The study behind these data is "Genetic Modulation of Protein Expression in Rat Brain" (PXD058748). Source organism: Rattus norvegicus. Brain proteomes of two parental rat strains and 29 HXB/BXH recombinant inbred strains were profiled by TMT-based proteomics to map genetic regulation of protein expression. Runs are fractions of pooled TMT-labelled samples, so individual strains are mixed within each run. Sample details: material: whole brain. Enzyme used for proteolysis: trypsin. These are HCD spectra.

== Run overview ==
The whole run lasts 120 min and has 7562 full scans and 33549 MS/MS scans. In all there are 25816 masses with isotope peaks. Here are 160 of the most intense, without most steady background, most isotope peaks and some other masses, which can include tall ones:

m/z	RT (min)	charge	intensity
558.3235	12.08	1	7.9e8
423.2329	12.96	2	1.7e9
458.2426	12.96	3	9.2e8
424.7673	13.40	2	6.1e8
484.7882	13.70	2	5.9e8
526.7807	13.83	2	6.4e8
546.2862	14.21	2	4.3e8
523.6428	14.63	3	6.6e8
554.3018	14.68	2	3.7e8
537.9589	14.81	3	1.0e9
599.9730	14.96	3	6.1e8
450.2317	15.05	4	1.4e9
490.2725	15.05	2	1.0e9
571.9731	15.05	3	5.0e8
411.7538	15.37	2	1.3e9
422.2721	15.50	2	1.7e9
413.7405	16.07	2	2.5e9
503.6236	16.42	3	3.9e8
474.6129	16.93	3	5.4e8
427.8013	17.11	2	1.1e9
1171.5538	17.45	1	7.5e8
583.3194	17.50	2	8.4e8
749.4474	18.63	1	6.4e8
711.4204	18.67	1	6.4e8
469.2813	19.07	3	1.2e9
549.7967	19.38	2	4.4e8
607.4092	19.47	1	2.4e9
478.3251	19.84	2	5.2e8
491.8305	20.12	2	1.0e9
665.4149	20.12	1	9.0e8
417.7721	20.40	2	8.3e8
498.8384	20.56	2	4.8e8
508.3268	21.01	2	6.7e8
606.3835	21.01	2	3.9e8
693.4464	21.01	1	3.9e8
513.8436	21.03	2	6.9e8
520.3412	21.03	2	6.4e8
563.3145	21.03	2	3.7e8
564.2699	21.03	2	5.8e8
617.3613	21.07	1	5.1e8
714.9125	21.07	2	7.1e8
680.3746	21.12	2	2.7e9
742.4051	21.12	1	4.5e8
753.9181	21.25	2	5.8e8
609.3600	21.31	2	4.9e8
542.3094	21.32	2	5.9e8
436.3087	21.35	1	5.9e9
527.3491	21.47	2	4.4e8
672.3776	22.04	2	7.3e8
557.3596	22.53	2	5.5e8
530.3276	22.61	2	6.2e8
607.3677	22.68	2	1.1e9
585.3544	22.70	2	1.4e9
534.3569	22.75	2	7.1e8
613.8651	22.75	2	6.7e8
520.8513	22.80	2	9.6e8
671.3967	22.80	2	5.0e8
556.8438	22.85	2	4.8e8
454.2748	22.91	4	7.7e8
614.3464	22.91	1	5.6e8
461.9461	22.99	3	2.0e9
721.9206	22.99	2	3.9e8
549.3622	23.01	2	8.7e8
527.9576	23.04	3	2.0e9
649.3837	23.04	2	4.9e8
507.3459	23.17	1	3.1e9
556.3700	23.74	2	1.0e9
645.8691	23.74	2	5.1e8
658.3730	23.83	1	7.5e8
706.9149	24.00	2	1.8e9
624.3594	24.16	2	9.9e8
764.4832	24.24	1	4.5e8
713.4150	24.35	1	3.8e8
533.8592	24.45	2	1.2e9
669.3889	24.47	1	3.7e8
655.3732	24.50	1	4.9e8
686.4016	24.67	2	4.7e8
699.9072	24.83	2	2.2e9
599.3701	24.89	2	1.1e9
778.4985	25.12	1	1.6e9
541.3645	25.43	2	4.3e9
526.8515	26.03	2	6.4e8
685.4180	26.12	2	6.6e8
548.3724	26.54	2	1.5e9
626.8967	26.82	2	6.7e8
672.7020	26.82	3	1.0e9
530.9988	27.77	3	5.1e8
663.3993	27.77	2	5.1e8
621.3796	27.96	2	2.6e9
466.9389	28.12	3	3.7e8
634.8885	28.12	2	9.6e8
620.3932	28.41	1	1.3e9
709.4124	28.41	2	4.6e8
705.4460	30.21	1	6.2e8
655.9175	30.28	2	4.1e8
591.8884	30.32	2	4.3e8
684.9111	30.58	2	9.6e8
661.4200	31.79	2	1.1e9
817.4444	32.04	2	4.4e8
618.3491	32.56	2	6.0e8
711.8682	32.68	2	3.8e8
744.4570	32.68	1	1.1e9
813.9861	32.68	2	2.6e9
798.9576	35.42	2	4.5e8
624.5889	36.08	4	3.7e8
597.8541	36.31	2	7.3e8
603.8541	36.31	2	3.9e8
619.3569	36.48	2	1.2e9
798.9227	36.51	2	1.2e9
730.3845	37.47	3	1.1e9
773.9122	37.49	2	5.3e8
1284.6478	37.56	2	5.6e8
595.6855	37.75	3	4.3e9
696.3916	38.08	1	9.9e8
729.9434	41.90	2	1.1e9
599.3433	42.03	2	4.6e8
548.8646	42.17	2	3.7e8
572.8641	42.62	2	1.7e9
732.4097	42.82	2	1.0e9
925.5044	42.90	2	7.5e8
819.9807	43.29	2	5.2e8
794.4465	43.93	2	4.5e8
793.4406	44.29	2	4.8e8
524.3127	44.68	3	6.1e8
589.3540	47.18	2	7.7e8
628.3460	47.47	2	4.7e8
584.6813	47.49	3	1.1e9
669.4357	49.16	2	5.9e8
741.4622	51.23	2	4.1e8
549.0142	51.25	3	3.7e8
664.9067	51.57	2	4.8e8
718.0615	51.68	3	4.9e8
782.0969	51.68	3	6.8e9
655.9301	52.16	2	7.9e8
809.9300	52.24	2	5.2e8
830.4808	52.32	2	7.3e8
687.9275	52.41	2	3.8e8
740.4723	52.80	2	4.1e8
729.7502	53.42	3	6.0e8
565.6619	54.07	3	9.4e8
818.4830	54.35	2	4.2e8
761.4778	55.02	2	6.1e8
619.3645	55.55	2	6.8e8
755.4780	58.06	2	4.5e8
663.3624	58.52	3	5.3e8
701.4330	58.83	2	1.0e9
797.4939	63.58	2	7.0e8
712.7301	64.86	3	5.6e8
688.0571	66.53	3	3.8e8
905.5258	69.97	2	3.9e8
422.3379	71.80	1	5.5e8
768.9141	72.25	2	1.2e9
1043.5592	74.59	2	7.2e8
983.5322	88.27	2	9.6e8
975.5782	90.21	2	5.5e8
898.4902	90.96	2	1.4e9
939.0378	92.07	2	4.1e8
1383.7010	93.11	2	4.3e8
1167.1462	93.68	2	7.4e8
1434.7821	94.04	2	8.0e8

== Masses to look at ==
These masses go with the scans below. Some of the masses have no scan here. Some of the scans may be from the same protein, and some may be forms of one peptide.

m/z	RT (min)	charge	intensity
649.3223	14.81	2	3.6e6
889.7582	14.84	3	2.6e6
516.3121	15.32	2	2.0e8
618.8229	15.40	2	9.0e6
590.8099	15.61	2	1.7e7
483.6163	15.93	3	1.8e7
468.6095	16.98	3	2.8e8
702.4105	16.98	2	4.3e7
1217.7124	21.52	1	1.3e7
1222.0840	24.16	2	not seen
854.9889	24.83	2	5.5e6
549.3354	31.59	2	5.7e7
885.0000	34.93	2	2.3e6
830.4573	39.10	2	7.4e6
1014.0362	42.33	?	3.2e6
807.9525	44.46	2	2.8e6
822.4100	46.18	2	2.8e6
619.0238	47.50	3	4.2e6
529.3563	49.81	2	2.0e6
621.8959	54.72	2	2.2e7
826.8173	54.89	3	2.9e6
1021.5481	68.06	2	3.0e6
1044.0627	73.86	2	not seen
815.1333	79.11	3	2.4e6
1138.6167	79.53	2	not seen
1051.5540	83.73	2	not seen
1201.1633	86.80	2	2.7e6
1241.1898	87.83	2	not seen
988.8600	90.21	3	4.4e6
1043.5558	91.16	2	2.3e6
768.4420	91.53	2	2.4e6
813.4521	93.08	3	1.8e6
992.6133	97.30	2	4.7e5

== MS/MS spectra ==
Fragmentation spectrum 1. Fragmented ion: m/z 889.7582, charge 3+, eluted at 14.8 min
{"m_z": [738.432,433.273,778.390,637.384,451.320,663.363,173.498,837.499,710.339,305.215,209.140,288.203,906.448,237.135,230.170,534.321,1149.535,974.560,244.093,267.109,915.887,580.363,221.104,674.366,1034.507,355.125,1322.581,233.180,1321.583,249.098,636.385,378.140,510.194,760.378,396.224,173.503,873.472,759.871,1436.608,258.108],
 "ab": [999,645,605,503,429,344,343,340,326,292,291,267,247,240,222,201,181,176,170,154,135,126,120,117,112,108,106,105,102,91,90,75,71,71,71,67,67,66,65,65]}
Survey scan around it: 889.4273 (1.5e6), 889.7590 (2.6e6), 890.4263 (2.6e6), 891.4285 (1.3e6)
Peptide call: (tmtpro)-QTEDQQDGDDQEHVTGEK(tmtpro) (0.99)
From: Guanine nucleotide-binding protein-like 3 (Gnl3, Q811S9)
Identified fragments: 209.140 internal HV-CO, 237.135 internal HV, 244.093 internal DQ, 249.098 internal EH-H2O, 258.108 internal QE, 267.109 internal EH, 305.215 whole tag, 433.273 b1, 451.320 y1, 510.194 internal DQEH, 534.321 b2, 580.363 y2, 637.384 y3, 663.363 b3, 738.432 y4, 759.871 y11^2+, 760.378 b4-H2O, 778.390 b4, 837.499 y5, 906.448 b5, 915.887 b13^2+, 974.560 y6, 1034.507 b6, 1149.535 b7, 1321.583 b9, 1322.581 b9 13C, 1436.608 b10

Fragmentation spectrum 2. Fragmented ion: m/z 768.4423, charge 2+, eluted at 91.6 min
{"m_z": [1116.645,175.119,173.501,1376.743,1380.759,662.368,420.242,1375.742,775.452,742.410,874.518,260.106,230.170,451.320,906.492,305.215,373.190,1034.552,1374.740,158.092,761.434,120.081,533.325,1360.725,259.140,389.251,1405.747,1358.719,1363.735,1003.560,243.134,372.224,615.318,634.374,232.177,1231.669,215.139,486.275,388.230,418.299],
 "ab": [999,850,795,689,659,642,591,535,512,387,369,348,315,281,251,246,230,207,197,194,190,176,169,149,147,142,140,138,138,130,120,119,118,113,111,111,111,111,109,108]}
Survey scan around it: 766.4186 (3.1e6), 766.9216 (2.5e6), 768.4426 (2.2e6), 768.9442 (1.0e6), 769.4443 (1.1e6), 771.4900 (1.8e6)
Peptide call: (tmtpro)-DLEIMQILTR (0.99)
From: Caspase-7 (Casp7, A6JI19)
Identified fragments: 158.092 y1-NH3, 175.119 y1, 215.139 internal LT, 243.134 internal LE, 259.140 y2-NH3, 260.106 internal MQ, 305.215 whole tag, 372.224 y3-NH3, 373.190 internal IMQ, 389.251 y3, 420.242 b1, 486.275 internal IMQI, 533.325 b2, 634.374 a3, 662.368 b3, 761.434 y6, 775.452 b4, 874.518 y7, 906.492 b5, 1003.560 y8, 1034.552 b6, 1116.645 y9

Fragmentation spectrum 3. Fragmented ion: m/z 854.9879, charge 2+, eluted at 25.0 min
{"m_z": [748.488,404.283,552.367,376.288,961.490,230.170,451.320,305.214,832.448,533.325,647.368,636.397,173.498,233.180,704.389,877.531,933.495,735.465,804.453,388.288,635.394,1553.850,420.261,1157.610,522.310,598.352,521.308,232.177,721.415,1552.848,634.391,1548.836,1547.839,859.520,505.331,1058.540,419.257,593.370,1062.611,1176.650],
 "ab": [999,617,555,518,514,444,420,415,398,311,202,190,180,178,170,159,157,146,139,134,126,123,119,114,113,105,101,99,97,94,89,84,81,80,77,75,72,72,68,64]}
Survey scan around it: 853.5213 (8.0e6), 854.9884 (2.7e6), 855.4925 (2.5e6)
Peptide call: (tmtpro)-VENGQEPVTK(tmtpro) (0.99)
From: Double-stranded RNA-specific adenosine deaminase (Adar, P55266)
Identified fragments: 305.214 whole tag, 376.288 a1, 404.283 b1, 451.320 y1, 505.331 a2, 533.325 b2, 552.367 y2, 647.368 b3, 704.389 b4, 748.488 y4, 804.453 a5, 832.448 b5, 859.520 y5-H2O, 877.531 y5, 933.495 a6, 961.490 b6, 1058.540 b7, 1062.611 y7, 1157.610 b8, 1176.650 y8

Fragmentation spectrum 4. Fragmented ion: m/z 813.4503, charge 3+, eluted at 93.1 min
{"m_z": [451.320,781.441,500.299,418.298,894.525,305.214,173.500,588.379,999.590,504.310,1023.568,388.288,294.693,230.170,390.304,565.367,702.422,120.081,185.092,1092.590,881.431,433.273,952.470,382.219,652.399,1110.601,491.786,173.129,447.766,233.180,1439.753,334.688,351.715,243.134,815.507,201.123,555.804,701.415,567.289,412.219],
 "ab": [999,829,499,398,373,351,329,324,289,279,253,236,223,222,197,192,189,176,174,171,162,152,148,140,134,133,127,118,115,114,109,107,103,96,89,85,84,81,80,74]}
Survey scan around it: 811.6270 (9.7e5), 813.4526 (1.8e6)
Peptide call: (tmtpro)-LFSELESLTDPSLNHK(tmtpro) (0.99)
From: Rap guanine nucleotide exchange factor 5 (Rapgef5, P83900)
Identified fragments: 120.081 imm. F, 173.129 internal SL-CO, 185.092 internal PS, 201.123 internal SL, 243.134 internal EL, 294.693 y2^2+, 305.214 whole tag, 351.715 y3^2+, 390.304 a1, 412.219 internal PSLN, 418.298 b1, 451.320 y1, 491.786 y6-NH3^2+, 500.299 y6^2+, 565.367 b2, 588.379 y2, 652.399 b3, 702.422 y3, 781.441 b4, 815.507 y4, 894.525 b5, 999.590 y6, 1023.568 b6, 1092.590 b7-H2O, 1110.601 b7, 1439.753 b10

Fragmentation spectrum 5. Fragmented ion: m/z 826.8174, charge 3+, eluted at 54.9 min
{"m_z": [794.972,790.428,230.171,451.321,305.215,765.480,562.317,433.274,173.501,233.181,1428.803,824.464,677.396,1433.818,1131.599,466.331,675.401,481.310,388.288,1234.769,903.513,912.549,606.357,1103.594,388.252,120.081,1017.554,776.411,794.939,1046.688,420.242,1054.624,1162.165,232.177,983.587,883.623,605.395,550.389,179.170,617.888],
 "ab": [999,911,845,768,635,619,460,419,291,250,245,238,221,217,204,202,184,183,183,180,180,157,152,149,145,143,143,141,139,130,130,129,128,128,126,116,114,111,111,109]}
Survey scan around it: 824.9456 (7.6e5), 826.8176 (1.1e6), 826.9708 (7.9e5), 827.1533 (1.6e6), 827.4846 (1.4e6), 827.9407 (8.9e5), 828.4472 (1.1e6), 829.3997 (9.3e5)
Peptide call: (tmtpro)-QELDINNISTYK(tmtpro)K(tmtpro) (0.99)
From: Calbindin (Calb1, P07171)
Identified fragments: 305.215 whole tag, 433.274 b1, 451.321 y1, 562.317 b2, 617.888 y5^2+, 675.401 b3, 790.428 b4, 883.623 y2, 903.513 b5, 1017.554 b6, 1046.688 y3, 1131.599 b7, 1234.769 y5

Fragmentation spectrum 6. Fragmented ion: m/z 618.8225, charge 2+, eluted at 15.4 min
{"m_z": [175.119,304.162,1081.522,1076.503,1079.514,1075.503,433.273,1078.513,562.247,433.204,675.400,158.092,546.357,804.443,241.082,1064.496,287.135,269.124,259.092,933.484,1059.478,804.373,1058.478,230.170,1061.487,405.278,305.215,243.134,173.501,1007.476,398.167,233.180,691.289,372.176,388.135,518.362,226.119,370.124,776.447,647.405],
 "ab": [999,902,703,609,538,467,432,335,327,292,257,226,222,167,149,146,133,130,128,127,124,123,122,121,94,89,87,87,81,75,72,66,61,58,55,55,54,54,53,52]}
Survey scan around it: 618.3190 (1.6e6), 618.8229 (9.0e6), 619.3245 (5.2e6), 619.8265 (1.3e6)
Peptide call: (tmtpro)-QLEEEER (0.99)
From: Regulator of G-protein signaling 9 (Rgs9, P49805)
Identified fragments: 158.092 y1-NH3, 175.119 y1, 241.082 internal EE-H2O, 243.134 internal LE, 259.092 internal EE, 287.135 y2-NH3, 304.162 y2, 305.215 whole tag, 370.124 internal EEE-H2O, 372.176 internal LEE, 388.135 internal EEE, 405.278 a1, 433.204 y3, 433.273 b1, 518.362 a2, 546.357 b2, 562.247 y4, 647.405 a3, 675.400 b3, 691.289 y5, 776.447 a4, 804.373 y6, 804.443 b4, 933.484 b5

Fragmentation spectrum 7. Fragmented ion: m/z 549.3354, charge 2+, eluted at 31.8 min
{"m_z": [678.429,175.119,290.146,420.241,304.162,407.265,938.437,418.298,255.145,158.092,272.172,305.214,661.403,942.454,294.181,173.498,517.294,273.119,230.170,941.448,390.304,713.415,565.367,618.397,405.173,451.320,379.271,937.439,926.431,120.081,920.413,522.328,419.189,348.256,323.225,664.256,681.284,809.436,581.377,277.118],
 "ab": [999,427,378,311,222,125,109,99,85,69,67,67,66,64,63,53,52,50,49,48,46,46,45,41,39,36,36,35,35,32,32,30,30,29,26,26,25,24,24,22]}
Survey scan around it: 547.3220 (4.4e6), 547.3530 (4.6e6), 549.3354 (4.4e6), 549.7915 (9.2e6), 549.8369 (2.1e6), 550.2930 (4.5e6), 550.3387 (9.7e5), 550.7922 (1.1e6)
Peptide call: (tmtpro)-DPPVLPR (0.98)
From: NudC domain containing 3 (Nudcd3, A0A8I6A4I4)
Identified fragments: 158.092 y1-NH3, 175.119 y1, 255.145 y2-NH3, 272.172 y2, 294.181 internal PPV, 305.214 whole tag, 407.265 internal PPVL, 420.241 b1, 517.294 b2, 581.377 y5, 661.403 y6-NH3, 678.429 y6, 713.415 b4

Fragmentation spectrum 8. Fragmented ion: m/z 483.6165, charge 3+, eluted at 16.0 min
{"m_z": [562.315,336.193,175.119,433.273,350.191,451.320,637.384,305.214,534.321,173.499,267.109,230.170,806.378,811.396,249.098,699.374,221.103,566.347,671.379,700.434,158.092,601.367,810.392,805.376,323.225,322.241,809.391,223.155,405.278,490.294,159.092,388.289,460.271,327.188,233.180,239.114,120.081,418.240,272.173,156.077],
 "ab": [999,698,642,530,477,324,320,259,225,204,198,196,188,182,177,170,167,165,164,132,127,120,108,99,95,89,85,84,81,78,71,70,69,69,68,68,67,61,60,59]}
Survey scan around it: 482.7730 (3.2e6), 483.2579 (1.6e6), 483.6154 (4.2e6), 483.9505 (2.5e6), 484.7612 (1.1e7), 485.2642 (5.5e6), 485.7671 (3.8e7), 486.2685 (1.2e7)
Peptide call: (tmtpro)-QEHIADK(tmtpro) (0.95)
From: BCL11 transcription factor A (Bcl11a, A0A8I6ATN1)
Identified fragments: 239.114 internal EH-CO, 249.098 internal EH-H2O, 267.109 internal EH, 305.214 whole tag, 350.191 b3^2+, 405.278 a1, 433.273 b1, 451.320 y1, 534.321 a2, 562.315 b2, 566.347 y2, 637.384 y3, 671.379 a3, 699.374 b3

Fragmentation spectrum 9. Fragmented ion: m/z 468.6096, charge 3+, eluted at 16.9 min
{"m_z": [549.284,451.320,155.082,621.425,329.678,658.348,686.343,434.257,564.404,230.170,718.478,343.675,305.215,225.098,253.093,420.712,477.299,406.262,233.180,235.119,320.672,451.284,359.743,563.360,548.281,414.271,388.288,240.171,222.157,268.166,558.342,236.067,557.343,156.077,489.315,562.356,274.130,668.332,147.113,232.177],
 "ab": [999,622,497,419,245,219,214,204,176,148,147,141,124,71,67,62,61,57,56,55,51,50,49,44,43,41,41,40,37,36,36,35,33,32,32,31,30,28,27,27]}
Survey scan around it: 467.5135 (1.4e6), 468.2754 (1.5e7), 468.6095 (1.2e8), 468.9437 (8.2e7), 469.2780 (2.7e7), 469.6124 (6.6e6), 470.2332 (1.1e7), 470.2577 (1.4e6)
Peptide call: (tmtpro)-EDHPGIK(tmtpro) (0.99)
From: Glutathione S-transferase omega-1 (Gsto1, Q9Z339)
Identified fragments: 155.082 internal PG, 225.098 internal DH-CO, 235.119 internal HP, 253.093 internal DH, 268.166 internal PGI, 305.215 whole tag, 343.675 b3^2+, 359.743 y4^2+, 406.262 a1, 420.712 b5^2+, 434.257 b1, 451.320 y1, 549.284 b2, 564.404 y2, 621.425 y3, 658.348 a3, 668.332 b3-H2O, 686.343 b3, 718.478 y4

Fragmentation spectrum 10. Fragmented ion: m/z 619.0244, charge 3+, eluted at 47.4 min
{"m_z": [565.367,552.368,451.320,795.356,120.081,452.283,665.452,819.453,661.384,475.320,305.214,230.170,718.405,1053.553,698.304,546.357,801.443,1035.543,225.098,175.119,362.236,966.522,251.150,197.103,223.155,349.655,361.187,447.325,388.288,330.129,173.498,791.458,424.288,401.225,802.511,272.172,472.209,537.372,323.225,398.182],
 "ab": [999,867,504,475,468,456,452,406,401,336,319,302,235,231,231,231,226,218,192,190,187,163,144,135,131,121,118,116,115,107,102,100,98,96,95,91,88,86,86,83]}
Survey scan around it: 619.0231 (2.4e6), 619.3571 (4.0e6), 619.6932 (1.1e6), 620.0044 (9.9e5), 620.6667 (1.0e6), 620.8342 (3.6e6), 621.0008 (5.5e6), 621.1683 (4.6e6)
Peptide call: (tmtpro)-GIADGTFSHLTK(tmtpro) (0.99)
From: Leucine-rich repeat transmembrane protein FLRT2 (Flrt2, D3ZTV3)
Identified fragments: 120.081 imm. F, 197.103 internal SH-CO, 223.155 internal HL-CO, 225.098 internal SH, 251.150 internal HL, 305.214 whole tag, 362.236 b1, 447.325 a2, 451.320 y1, 475.320 b2, 546.357 b3, 552.368 y2, 661.384 b4, 665.452 y3, 718.405 b5, 791.458 a6, 801.443 b6-H2O, 802.511 y4, 819.453 b6, 966.522 b7, 1035.543 b8-H2O, 1053.553 b8

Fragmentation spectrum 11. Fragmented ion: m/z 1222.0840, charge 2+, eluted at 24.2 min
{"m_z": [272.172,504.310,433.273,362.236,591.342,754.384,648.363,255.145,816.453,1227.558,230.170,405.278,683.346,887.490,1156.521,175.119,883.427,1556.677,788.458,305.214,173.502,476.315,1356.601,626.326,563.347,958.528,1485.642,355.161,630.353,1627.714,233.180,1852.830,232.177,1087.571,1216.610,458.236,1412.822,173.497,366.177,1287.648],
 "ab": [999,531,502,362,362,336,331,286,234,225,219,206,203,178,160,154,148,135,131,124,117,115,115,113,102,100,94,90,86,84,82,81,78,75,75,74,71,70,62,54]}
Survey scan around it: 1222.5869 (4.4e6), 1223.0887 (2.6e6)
Peptide call: (tmtpro)-GAASGPAAAEEAGSEEAGPAGEPR (0.99)
From: Potassium/sodium hyperpolarization-activated cyclic nucleotide-gated channel 2 (Hcn2, Q9JKA9)
Identified fragments: 175.119 y1, 255.145 y2-NH3, 272.172 y2, 305.214 whole tag, 355.161 internal EAGP, 362.236 b1, 405.278 a2, 433.273 b2, 458.236 y4, 476.315 a3, 504.310 b3, 563.347 a4, 591.342 b4, 626.326 y6, 630.353 b5-H2O, 648.363 b5, 683.346 y7, 754.384 y8, 788.458 a7, 816.453 b7, 883.427 y9, 887.490 b8, 958.528 b9, 1087.571 b10, 1156.521 y12, 1216.610 b11, 1227.558 y13, 1287.648 b12, 1356.601 y14, 1485.642 y15, 1556.677 y16, 1627.714 y17, 1852.830 y20

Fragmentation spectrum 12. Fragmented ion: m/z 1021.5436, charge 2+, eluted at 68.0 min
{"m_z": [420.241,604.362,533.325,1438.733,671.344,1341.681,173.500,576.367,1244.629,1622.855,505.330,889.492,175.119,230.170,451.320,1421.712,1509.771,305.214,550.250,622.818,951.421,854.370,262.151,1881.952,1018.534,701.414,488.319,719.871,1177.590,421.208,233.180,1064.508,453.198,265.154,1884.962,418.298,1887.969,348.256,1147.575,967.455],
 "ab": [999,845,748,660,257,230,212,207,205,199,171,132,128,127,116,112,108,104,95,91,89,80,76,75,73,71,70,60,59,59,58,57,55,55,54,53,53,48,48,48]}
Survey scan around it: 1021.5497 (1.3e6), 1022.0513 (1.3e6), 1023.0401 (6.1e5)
Peptide call: (tmtpro)-DLAPPPEEC(cam)LQLISR (0.99)
From: Nuclear pore complex protein Nup88 (Nup88, O08658)
Identified fragments: 175.119 y1, 262.151 y2, 305.214 whole tag, 420.241 b1, 421.208 internal PPPE, 453.198 internal PPEE, 488.319 y4, 505.330 a2, 533.325 b2, 550.250 internal PPPEE, 576.367 a3, 604.362 b3, 622.818 y10^2+, 671.344 y11^2+, 701.414 b4, 719.871 y12^2+, 889.492 y7, 1018.534 y8, 1147.575 y9, 1244.629 y10, 1341.681 y11, 1421.712 y12-NH3, 1438.733 y12, 1509.771 y13, 1622.855 y14

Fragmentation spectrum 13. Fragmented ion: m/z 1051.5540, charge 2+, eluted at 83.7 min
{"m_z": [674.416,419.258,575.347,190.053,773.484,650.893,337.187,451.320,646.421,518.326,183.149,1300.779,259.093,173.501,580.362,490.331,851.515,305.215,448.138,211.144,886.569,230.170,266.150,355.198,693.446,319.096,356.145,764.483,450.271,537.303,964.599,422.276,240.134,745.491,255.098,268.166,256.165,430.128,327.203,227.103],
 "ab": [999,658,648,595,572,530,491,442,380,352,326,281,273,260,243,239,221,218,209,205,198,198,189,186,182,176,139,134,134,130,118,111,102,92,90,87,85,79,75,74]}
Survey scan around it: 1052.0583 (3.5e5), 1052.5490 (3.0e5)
Peptide call: (ac)-M(ox)EEPLGSPPAALSALEK(tmtpro) (0.99)
From: RILP-like protein 1 (Rilpl1, D3ZUQ0)
Identified fragments: 190.053 b1, 240.134 internal PAA, 255.098 b2-CH4SO, 256.165 internal AAL, 266.150 internal PPA, 268.166 internal PLG, 305.215 whole tag, 319.096 b2, 337.187 internal PPAA, 355.198 internal PLGS, 356.145 internal EEP, 430.128 b3-H2O, 448.138 b3, 450.271 internal PPAAL, 451.320 y1, 537.303 internal PPAALS, 580.362 y2, 650.893 y10^2+, 693.446 y3, 764.483 y4, 851.515 y5, 964.599 y6, 1300.779 y10

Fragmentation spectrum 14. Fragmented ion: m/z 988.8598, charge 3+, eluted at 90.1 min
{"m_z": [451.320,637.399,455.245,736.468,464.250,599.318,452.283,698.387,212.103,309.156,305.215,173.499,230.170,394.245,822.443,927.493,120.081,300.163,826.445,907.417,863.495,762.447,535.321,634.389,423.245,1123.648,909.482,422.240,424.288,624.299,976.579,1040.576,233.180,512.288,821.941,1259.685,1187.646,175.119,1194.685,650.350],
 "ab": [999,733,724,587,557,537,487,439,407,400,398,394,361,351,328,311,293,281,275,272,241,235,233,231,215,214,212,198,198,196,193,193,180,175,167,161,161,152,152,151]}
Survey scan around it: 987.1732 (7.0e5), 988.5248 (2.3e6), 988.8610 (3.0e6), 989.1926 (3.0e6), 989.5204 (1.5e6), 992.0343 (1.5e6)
Peptide call: (tmtpro)-FM(ox)VQTIFAPPNISDM(ox)EAVWK(tmtpro) (0.90)
From: Vesicle-associated membrane protein-associated protein A (Vapa, Q9Z270)
Identified fragments: 120.081 imm. F, 212.103 internal PN, 305.215 whole tag, 309.156 internal PPN, 422.240 internal PPNI, 424.288 a1, 451.320 y1, 452.283 b1, 535.321 b2-CH4SO, 599.318 b2, 624.299 internal PPNISD, 634.389 b3-CH4SO, 637.399 y2, 698.387 b3, 736.468 y3, 762.447 b4-CH4SO, 826.445 b4, 863.495 b5-CH4SO, 909.482 b5-H2O, 927.493 b5, 976.579 b6-CH4SO, 1040.576 b6, 1123.648 b7-CH4SO, 1187.646 b7, 1194.685 b8-CH4SO

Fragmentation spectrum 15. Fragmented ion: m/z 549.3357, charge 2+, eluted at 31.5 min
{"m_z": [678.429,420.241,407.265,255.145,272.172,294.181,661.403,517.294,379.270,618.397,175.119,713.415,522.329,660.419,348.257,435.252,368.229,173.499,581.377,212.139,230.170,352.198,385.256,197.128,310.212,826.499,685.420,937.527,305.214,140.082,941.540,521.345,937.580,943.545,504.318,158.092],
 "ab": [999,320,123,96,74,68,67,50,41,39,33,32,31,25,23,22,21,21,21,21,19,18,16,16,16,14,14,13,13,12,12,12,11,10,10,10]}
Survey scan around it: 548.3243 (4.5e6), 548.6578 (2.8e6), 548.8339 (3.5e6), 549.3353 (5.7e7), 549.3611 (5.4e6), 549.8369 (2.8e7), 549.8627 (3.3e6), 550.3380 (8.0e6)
Same precursor as scan 7 and at about the same time. Shared peaks include that scan's b1, b2, b4, y1, y2, y5 and y6.
Peptide call: (tmtpro)-DPPVLPR (0.98)
From: NudC domain containing 3 (Nudcd3, A0A8I6A4I4)
Identified fragments: 158.092 y1-NH3, 175.119 y1, 197.128 internal PV, 255.145 y2-NH3, 272.172 y2, 294.181 internal PPV, 305.214 whole tag, 310.212 internal PVL, 368.229 y3-NH3, 385.256 y3, 407.265 internal PPVL, 420.241 b1, 504.318 internal PPVLP, 517.294 b2, 581.377 y5, 661.403 y6-NH3, 678.429 y6, 685.420 a4, 713.415 b4, 826.499 b5

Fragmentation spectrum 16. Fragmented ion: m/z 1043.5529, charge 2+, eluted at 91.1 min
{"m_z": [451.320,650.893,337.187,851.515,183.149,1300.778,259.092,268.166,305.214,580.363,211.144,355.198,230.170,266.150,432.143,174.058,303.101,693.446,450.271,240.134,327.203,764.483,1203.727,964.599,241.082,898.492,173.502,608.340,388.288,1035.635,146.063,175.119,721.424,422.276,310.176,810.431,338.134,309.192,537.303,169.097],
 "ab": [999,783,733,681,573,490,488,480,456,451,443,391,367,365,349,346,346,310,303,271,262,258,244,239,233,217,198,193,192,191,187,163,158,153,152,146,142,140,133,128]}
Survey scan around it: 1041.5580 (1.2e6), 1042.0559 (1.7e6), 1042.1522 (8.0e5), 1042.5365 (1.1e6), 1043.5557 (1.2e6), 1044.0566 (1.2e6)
Against scan 13, the neutral mass is about 16.00 Da lighter. Shared peaks include scan 13's y1, y2, y3, y4, y5, y6, y10 and y10^2+. Shifted by that mass: that scan's b2 to 303.101, b3 to 432.143.
Peptide call: (ac)-MEEPLGSPPAALSALEK(tmtpro) (0.99)
From: RILP-like protein 1 (Rilpl1, D3ZUQ0)
Identified fragments: 146.063 a1, 169.097 internal PA, 174.058 b1, 183.149 internal PL-CO, 211.144 internal PL, 240.134 internal PAA, 241.082 internal EE-H2O, 259.092 internal EE, 266.150 internal PPA, 268.166 internal PLG, 303.101 b2, 305.214 whole tag, 337.187 internal PPAA, 355.198 internal PLGS, 432.143 b3, 450.271 internal PPAAL, 451.320 y1, 537.303 internal PPAALS, 580.363 y2, 650.893 y10^2+, 693.446 y3, 764.483 y4, 851.515 y5, 964.599 y6, 1035.635 y7, 1203.727 y9, 1300.778 y10

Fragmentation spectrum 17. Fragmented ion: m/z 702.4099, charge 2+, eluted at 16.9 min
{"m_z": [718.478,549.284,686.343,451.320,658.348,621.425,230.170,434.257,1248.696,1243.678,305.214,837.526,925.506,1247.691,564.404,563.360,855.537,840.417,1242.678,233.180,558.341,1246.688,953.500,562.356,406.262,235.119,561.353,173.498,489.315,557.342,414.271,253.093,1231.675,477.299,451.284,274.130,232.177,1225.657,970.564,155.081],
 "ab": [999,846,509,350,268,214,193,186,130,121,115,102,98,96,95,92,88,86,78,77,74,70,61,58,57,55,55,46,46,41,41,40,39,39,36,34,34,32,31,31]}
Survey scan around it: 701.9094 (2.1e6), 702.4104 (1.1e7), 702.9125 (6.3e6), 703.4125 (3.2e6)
Same neutral mass as scan 9, at another charge and at about the same time. Shared peaks include scan 9's b1, b2, b3, y1, y2, y3 and y4.
Peptide call: (tmtpro)-EDHPGIK(tmtpro) (0.99)
From: Glutathione S-transferase omega-1 (Gsto1, Q9Z339)
Identified fragments: 155.081 internal PG, 235.119 internal HP, 253.093 internal DH, 305.214 whole tag, 406.262 a1, 434.257 b1, 451.320 y1, 549.284 b2, 564.404 y2, 621.425 y3, 658.348 a3, 686.343 b3, 718.478 y4, 840.417 b5, 855.537 y5, 925.506 a6, 953.500 b6, 970.564 y6

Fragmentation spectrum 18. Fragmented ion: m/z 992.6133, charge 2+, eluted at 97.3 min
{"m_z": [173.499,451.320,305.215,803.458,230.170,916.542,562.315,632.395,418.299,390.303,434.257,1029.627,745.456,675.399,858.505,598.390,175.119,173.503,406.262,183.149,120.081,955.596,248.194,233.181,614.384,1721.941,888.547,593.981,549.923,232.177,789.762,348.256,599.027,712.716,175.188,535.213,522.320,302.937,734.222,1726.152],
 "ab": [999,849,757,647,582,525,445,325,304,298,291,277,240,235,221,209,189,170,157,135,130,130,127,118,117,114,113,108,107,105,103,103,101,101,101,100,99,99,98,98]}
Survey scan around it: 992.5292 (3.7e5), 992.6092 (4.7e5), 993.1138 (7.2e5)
Peptide call: (tmtpro)-EQLQLLPLFFK(tmtpro) (0.99)
From: Proteasome activator complex subunit 4 (Psme4, A0A0G2KAX0)
Identified fragments: 120.081 imm. F, 305.215 whole tag, 406.262 a1, 434.257 b1, 451.320 y1, 562.315 b2, 598.390 y2, 675.399 b3, 745.456 y3, 803.458 b4, 888.547 a5, 916.542 b5, 955.596 y5, 1029.627 b6

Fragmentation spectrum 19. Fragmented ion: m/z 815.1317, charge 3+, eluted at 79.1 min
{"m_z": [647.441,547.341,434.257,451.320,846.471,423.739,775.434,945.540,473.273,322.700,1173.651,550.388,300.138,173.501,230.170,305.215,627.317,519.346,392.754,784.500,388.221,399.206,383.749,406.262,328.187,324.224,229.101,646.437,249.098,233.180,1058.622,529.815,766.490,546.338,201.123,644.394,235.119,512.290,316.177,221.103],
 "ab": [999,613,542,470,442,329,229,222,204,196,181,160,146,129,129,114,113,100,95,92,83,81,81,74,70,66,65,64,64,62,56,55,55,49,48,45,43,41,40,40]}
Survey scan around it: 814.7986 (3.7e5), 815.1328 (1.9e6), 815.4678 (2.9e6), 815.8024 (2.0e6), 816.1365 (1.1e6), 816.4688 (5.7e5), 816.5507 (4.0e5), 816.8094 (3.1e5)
Peptide call: (tmtpro)-EIPMAVLDISSAQHPVK(tmtpro) (0.99)
From: Plexin domain containing 1 (Plxdc1, D3ZEE4)
Identified fragments: 201.123 internal IS, 229.101 internal PM, 235.119 internal HP, 300.138 internal PMA, 305.215 whole tag, 324.224 y3^2+, 328.187 internal VLD, 392.754 y4^2+, 399.206 internal PMAV, 406.262 a1, 434.257 b1, 451.320 y1, 512.290 internal PMAVL, 519.346 a2, 547.341 b2, 550.388 y2, 627.317 internal PMAVLD, 644.394 b3, 647.441 y3, 766.490 y4-H2O, 775.434 b4, 784.500 y4, 846.471 b5, 945.540 b6, 1058.622 b7, 1173.651 b8

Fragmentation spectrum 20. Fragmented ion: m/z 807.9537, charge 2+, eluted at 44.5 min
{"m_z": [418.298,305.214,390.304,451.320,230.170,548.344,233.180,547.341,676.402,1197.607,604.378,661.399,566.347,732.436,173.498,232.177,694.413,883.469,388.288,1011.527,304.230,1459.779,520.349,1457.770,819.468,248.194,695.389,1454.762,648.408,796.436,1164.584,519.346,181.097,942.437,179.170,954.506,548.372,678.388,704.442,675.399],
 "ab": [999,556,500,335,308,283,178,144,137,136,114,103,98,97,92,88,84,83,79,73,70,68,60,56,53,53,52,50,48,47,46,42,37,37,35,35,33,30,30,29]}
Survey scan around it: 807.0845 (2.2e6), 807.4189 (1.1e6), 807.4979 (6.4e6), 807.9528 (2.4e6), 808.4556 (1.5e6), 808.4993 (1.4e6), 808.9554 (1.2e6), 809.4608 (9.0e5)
Peptide call: (tmtpro)-IWGASTEDK(tmtpro) (0.99)
From: mRNA (2'-O-methyladenosine-N(6)-)-methyltransferase (Pcif1, A6JXC6)
Identified fragments: 305.214 whole tag, 390.304 a1, 418.298 b1, 451.320 y1, 566.347 y2, 604.378 b2, 661.399 b3, 695.389 y3, 704.442 a4, 732.436 b4, 796.436 y4, 819.468 b5, 883.469 y5, 954.506 y6, 1011.527 y7, 1164.584 b8, 1197.607 y8

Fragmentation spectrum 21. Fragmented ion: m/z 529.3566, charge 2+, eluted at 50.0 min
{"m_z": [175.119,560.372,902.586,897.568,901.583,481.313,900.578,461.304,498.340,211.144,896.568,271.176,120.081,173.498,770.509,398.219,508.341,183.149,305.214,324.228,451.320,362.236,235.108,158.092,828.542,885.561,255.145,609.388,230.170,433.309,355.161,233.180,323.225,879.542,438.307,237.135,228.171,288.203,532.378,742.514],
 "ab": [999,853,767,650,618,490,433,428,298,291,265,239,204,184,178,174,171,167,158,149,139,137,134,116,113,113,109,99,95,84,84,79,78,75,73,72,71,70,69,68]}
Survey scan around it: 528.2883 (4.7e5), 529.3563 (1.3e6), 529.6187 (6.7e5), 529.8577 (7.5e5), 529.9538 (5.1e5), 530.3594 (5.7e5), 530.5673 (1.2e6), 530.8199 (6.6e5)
Peptide call: (tmtpro)-GVVPLIR (0.95)
From: 3-alpha-hydroxysteroid dehydrogenase (Akr1c9, P23457)
Identified fragments: 158.092 y1-NH3, 175.119 y1, 183.149 internal PL-CO, 211.144 internal PL, 271.176 y2-NH3, 288.203 y2, 305.214 whole tag, 324.228 internal PLI, 362.236 b1, 433.309 a2, 461.304 b2, 481.313 y4-NH3, 498.340 y4, 532.378 a3, 560.372 b3, 742.514 a5, 770.509 b5

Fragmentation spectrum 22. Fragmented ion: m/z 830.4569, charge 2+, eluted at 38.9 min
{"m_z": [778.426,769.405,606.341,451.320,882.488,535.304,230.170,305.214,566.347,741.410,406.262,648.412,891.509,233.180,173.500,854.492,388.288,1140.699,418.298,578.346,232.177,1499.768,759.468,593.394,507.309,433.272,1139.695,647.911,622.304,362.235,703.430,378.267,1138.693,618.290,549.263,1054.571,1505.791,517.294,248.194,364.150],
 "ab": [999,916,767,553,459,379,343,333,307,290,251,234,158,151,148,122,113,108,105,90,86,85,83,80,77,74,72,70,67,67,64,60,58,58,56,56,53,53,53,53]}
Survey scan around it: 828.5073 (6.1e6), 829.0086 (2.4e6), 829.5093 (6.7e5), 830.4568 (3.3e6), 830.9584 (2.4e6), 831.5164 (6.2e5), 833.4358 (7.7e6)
Peptide call: (tmtpro)-TEAYLPDDK(tmtpro) (0.99)
From: Protein transport protein sec16 (Sec16a, A0A8I5ZTA3)
Identified fragments: 305.214 whole tag, 364.150 internal EAY, 378.267 a1, 406.262 b1, 451.320 y1, 507.309 a2, 517.294 b2-H2O, 535.304 b2, 566.347 y2, 578.346 a3, 606.341 b3, 741.410 a4, 769.405 b4, 778.426 y4, 854.492 a5, 882.488 b5, 891.509 y5, 1054.571 y6

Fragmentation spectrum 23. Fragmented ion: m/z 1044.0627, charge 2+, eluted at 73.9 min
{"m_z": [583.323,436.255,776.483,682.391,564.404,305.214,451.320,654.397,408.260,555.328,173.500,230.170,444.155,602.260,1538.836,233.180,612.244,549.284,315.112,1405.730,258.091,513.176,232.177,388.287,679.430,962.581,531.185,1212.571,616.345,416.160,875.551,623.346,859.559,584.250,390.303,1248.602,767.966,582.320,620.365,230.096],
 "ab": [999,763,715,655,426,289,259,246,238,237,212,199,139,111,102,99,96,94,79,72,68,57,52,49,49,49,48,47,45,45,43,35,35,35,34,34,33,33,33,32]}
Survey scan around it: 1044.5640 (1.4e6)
Peptide call: (tmtpro)-MFVPC(cam)GESVPDLK(tmtpro) (0.99)
From: Proteasome assembly chaperone 2 (Tnfsf5ip1_predicted, A6IXV8)
Identified fragments: 230.096 internal PC(cam)-CO, 258.091 internal PC(cam), 305.214 whole tag, 315.112 internal PC(cam)G, 408.260 a1, 436.255 b1, 444.155 internal PC(cam)GE, 451.320 y1, 531.185 internal PC(cam)GES, 555.328 a2, 564.404 y2, 583.323 b2, 654.397 a3, 679.430 y3, 682.391 b3, 776.483 y4, 875.551 y5, 962.581 y6, 1212.571 b8, 1405.730 y10

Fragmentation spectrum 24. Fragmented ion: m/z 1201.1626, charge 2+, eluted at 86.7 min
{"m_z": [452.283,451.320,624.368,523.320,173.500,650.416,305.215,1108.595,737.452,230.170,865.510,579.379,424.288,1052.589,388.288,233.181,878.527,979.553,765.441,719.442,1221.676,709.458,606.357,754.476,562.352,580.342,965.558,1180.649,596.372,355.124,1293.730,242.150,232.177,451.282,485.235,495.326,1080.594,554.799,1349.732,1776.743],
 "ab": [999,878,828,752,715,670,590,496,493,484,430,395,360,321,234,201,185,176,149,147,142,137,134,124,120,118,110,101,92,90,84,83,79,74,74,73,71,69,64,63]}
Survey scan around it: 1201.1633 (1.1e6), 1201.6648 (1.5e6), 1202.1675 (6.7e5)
Peptide call: (tmtpro)-FATLQNELQSSLDAQK(tmtpro) (0.99)
From: Solute carrier family 53 member 1 (Xpr1, A0A8I6GL93)
Identified fragments: 242.150 internal LQ, 305.215 whole tag, 424.288 a1, 451.320 y1, 452.283 b1, 485.235 internal LQNE, 495.326 a2, 523.320 b2, 562.352 y2-NH3, 579.379 y2, 596.372 a3, 606.357 b3-H2O, 624.368 b3, 650.416 y3, 709.458 a4, 719.442 b4-H2O, 737.452 b4, 765.441 y4, 865.510 b5, 878.527 y5, 965.558 y6, 979.553 b6, 1052.589 y7, 1080.594 a7, 1108.595 b7, 1180.649 y8, 1221.676 b8, 1293.730 y9, 1349.732 b9

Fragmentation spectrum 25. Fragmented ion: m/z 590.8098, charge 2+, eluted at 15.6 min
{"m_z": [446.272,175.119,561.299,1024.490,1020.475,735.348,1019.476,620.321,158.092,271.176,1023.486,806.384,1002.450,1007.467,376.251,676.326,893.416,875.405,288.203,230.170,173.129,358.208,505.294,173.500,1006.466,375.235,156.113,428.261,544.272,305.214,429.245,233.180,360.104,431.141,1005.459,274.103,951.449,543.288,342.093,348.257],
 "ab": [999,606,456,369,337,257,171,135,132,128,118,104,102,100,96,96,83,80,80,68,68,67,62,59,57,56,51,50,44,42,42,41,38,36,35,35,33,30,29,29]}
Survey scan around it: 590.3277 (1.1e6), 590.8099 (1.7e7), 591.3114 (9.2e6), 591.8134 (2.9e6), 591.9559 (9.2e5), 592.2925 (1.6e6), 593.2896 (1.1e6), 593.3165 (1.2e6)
Peptide call: (tmtpro)-AEDDASLR (0.99)
From: Deoxyuridine 5'-triphosphate nucleotidohydrolase (Dut, P70583)
Identified fragments: 158.092 y1-NH3, 175.119 y1, 271.176 y2-NH3, 274.103 internal DAS, 288.203 y2, 305.214 whole tag, 342.093 internal EDD-H2O, 348.257 a1, 358.208 y3-NH3, 360.104 internal EDD, 375.235 y3, 376.251 b1, 428.261 y4-H2O, 429.245 y4-NH3, 431.141 internal EDDA, 446.272 y4, 505.294 b2, 543.288 y5-H2O, 544.272 y5-NH3, 561.299 y5, 620.321 b3, 676.326 y6, 735.348 b4, 806.384 b5, 875.405 b6-H2O, 893.416 b6

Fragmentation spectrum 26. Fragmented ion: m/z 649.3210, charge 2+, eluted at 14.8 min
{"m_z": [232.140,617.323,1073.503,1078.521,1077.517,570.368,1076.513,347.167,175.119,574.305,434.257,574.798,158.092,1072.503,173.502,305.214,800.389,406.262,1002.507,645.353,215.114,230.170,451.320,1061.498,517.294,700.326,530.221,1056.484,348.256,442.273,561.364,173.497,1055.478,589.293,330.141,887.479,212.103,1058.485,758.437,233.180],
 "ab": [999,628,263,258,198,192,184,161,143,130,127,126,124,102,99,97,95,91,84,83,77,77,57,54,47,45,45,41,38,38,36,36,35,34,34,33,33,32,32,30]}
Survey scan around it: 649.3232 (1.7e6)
Peptide call: (tmtpro)-EM(ox)QLEDGR (0.99)
From: von Willebrand factor A domain-containing protein 8 (Vwa8, A0A0G2K3W1)
Identified fragments: 158.092 y1-NH3, 175.119 y1, 215.114 y2-NH3, 232.140 y2, 305.214 whole tag, 330.141 y3-NH3, 347.167 y3, 406.262 a1, 434.257 b1, 517.294 b2-CH4SO, 589.293 y5, 617.323 parent-CH4SO^2+, 645.353 b3-CH4SO, 700.326 y6-NH3, 758.437 b4-CH4SO, 800.389 y7-CH4SO, 887.479 b5-CH4SO, 1002.507 b6-CH4SO

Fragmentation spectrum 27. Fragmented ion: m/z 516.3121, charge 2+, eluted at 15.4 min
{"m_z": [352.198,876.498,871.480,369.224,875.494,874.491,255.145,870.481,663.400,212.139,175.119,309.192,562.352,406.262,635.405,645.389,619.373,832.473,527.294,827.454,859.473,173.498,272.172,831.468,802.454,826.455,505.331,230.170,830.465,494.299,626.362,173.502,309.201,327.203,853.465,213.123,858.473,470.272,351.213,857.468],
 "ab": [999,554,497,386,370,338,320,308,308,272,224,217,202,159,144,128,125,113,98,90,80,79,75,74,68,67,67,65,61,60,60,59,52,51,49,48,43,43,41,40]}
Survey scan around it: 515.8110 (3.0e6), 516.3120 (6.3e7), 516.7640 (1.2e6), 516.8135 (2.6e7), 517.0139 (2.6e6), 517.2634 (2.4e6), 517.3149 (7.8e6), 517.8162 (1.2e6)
Peptide call: (tmtpro)-TVGTPPR (0.99)
From: Ac1164 (Pdhx, Q7TQ85)
Identified fragments: 175.119 y1, 255.145 y2-NH3, 272.172 y2, 351.213 y3-H2O, 352.198 y3-NH3, 369.224 y3, 406.262 b1, 470.272 y4, 505.331 b2, 527.294 y5, 562.352 b3, 626.362 y6, 635.405 a4, 645.389 b4-H2O, 663.400 b4

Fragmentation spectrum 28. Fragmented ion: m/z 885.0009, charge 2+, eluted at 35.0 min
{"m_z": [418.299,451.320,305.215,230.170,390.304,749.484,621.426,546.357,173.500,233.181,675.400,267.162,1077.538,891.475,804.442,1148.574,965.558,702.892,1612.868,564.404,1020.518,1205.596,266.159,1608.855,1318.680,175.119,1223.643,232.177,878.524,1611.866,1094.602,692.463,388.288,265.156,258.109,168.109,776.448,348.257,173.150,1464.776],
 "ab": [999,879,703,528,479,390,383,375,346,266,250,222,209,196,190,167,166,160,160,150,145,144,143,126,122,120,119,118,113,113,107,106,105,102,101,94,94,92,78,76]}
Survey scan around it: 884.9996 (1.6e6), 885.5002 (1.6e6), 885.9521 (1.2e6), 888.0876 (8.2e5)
Peptide call: (tmtpro)-IQEESEGAGLK(tmtpro) (0.99)
From: Next to BRCA1 gene 1 protein (Nbr1, Q501R9)
Identified fragments: 258.109 internal QE, 305.215 whole tag, 390.304 a1, 418.299 b1, 451.320 y1, 546.357 b2, 564.404 y2, 621.426 y3, 675.400 b3, 692.463 y4, 749.484 y5, 776.448 a4, 804.442 b4, 878.524 y6, 891.475 b5, 965.558 y7, 1020.518 b6, 1077.538 b7, 1094.602 y8, 1148.574 b8, 1205.596 b9, 1223.643 y9, 1318.680 b10

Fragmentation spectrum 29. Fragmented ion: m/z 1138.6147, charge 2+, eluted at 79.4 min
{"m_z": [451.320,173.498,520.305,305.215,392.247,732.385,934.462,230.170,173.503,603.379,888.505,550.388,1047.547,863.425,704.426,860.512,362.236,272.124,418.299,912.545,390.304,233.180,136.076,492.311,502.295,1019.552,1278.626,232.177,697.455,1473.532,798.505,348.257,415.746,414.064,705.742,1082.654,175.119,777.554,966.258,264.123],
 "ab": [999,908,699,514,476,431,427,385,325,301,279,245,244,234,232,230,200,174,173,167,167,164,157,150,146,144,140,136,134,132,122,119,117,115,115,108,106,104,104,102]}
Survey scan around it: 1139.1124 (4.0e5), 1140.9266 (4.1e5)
Peptide call: (tmtpro)-SQPDMAIM(ox)AVNTFVK(tmtpro) (0.99)
From: AP-1 complex subunit beta-1 (Ap1b1, P52303)
Identified fragments: 305.215 whole tag, 392.247 b1, 451.320 y1, 492.311 a2, 502.295 b2-H2O, 520.305 b2, 550.388 y2, 697.455 y3, 732.385 b4, 798.505 y4, 863.425 b5, 912.545 y5, 934.462 b6, 1019.552 a7, 1047.547 b7, 1082.654 y7

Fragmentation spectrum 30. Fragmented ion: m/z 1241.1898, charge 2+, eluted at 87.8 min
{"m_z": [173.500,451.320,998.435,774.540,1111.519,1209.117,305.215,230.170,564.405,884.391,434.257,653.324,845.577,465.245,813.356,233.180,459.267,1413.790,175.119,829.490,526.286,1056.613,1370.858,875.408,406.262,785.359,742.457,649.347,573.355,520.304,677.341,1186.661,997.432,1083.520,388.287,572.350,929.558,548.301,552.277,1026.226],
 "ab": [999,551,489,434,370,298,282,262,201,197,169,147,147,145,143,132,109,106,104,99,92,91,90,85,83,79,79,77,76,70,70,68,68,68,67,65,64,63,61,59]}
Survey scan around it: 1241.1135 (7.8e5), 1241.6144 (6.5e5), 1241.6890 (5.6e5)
Peptide call: (tmtpro)-C(cam)STC(cam)ANLPVTLDAPLLK(tmtpro) (0.99)
From: Disks large-associated protein 1 (Dlgap1, P97836)
Identified fragments: 305.215 whole tag, 451.320 y1, 465.245 b1, 526.286 internal PVTLD, 552.277 b2, 564.405 y2, 653.324 b3, 774.540 y4, 785.359 a4, 813.356 b4, 845.577 y5, 884.391 b5, 998.435 b6, 1083.520 a7, 1111.519 b7, 1370.858 y10
Probable second peptide in the scan: (tmtpro)-ENEM(ox)DENLEQVSGIIGNLR [z=2] - 175.119 y1, 459.267 y4, 548.301 b2, 572.350 y5, 677.341 b3, 742.457 y7, 829.490 y8, 1056.613 y10

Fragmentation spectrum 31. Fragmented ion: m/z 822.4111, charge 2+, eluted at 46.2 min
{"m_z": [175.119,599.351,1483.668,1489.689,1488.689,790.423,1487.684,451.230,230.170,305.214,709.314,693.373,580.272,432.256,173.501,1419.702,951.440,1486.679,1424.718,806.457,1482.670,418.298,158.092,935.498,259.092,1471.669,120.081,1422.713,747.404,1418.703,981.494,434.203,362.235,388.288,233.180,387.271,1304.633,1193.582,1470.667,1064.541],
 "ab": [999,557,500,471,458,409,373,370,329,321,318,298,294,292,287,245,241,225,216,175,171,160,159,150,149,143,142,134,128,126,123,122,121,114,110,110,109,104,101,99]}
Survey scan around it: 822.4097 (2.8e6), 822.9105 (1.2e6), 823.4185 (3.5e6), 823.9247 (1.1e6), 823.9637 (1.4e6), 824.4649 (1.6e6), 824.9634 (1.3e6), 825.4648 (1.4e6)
Peptide call: (tmtpro)-GTTELEEEFER (0.99)
From: Apoptosis-associated tyrosine kinase (Aatk, A0ABK0M0C0)
Identified fragments: 120.081 imm. F, 158.092 y1-NH3, 175.119 y1, 305.214 whole tag, 362.235 b1, 434.203 y3-NH3, 451.230 y3, 580.272 y4, 693.373 b4, 709.314 y5, 806.457 b5, 935.498 b6, 951.440 y7, 1064.541 b7, 1193.582 b8

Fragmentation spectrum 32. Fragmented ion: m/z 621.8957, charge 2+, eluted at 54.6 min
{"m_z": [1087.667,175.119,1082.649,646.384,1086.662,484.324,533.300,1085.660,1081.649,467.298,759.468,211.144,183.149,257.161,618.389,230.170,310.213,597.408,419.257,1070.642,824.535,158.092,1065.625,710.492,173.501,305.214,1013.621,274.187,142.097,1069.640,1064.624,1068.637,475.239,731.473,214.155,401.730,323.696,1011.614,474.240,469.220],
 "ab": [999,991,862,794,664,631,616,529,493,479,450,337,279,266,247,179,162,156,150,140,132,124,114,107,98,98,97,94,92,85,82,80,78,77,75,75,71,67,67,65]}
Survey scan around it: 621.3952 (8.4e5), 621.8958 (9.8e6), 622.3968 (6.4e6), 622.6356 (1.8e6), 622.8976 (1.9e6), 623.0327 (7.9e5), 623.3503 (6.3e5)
Peptide call: (tmtpro)-NNLIPIVR (0.99)
From: Electroneutral sodium bicarbonate exchanger 1 (Slc4a8, Q6RVG2)
Identified fragments: 158.092 y1-NH3, 175.119 y1, 183.149 internal IP-CO, 211.144 internal IP, 257.161 y2-NH3, 274.187 y2, 305.214 whole tag, 310.213 internal PIV, 419.257 b1, 467.298 y4-NH3, 484.324 y4, 533.300 b2, 597.408 y5, 618.389 a3, 646.384 b3, 710.492 y6, 731.473 a4, 759.468 b4, 824.535 y7

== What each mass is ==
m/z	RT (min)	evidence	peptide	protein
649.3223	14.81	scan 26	(tmtpro)-EM(ox)QLEDGR	Vwa8
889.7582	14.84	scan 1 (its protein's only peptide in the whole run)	(tmtpro)-QTEDQQDGDDQEHVTGEK(tmtpro)	Gnl3 (rests on one peptide)
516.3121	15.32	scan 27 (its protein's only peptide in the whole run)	(tmtpro)-TVGTPPR	Pdhx (rests on one peptide)
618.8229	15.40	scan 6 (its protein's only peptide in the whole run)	(tmtpro)-QLEEEER	Rgs9 (rests on one peptide)
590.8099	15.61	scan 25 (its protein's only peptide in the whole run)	(tmtpro)-AEDDASLR	Dut (rests on one peptide)
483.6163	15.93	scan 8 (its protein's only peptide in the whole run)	(tmtpro)-QEHIADK(tmtpro)	Bcl11a (rests on one peptide)
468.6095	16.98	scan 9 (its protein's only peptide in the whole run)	(tmtpro)-EDHPGIK(tmtpro)	Gsto1 (rests on one peptide)
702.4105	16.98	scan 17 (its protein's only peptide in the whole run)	(tmtpro)-EDHPGIK(tmtpro)	Gsto1 (rests on one peptide)
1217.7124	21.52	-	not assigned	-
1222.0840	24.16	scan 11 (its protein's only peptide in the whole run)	(tmtpro)-GAASGPAAAEEAGSEEAGPAGEPR	Hcn2 (rests on one peptide)
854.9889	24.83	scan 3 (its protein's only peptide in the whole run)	(tmtpro)-VENGQEPVTK(tmtpro)	Adar (rests on one peptide)
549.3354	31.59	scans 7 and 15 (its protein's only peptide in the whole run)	(tmtpro)-DPPVLPR	Nudcd3 (rests on one peptide)
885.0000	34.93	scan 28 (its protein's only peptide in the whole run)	(tmtpro)-IQEESEGAGLK(tmtpro)	Nbr1 (rests on one peptide)
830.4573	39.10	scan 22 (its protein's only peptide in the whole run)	(tmtpro)-TEAYLPDDK(tmtpro)	Sec16a (rests on one peptide)
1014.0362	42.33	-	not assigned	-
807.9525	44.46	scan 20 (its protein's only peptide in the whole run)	(tmtpro)-IWGASTEDK(tmtpro)	Pcif1 (rests on one peptide)
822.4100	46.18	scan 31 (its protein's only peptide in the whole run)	(tmtpro)-GTTELEEEFER	Aatk (rests on one peptide)
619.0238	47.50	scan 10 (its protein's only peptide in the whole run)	(tmtpro)-GIADGTFSHLTK(tmtpro)	Flrt2 (rests on one peptide)
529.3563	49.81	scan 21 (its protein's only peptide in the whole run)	(tmtpro)-GVVPLIR	Akr1c9 (rests on one peptide)
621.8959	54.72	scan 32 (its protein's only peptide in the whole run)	(tmtpro)-NNLIPIVR	Slc4a8 (rests on one peptide)
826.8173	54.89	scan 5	(tmtpro)-QELDINNISTYK(tmtpro)K(tmtpro)	Calb1
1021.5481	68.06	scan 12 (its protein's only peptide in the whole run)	(tmtpro)-DLAPPPEEC(cam)LQLISR	Nup88 (rests on one peptide)
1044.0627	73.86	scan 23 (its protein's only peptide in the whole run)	(tmtpro)-MFVPC(cam)GESVPDLK(tmtpro)	Proteasome assembly chaperone 2 (A6IXV8) (rests on one peptide)
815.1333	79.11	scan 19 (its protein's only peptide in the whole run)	(tmtpro)-EIPMAVLDISSAQHPVK(tmtpro)	Plxdc1 (rests on one peptide)
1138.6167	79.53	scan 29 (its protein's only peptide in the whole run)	(tmtpro)-SQPDMAIM(ox)AVNTFVK(tmtpro)	Ap1b1 (rests on one peptide)
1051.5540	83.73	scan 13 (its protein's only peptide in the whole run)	(ac)-M(ox)EEPLGSPPAALSALEK(tmtpro)	Rilpl1 (rests on one peptide)
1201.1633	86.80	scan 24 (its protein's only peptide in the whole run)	(tmtpro)-FATLQNELQSSLDAQK(tmtpro)	Xpr1 (rests on one peptide)
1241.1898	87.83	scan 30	(tmtpro)-C(cam)STC(cam)ANLPVTLDAPLLK(tmtpro)	Dlgap1
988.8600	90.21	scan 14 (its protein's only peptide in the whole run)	(tmtpro)-FM(ox)VQTIFAPPNISDM(ox)EAVWK(tmtpro)	Vapa (rests on one peptide)
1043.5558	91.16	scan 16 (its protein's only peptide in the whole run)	(ac)-MEEPLGSPPAALSALEK(tmtpro)	Rilpl1 (rests on one peptide)
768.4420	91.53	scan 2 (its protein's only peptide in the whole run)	(tmtpro)-DLEIMQILTR	Casp7 (rests on one peptide)
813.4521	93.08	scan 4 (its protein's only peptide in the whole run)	(tmtpro)-LFSELESLTDPSLNHK(tmtpro)	Rapgef5 (rests on one peptide)
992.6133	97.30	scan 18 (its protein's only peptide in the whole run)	(tmtpro)-EQLQLLPLFFK(tmtpro)	Psme4 (rests on one peptide)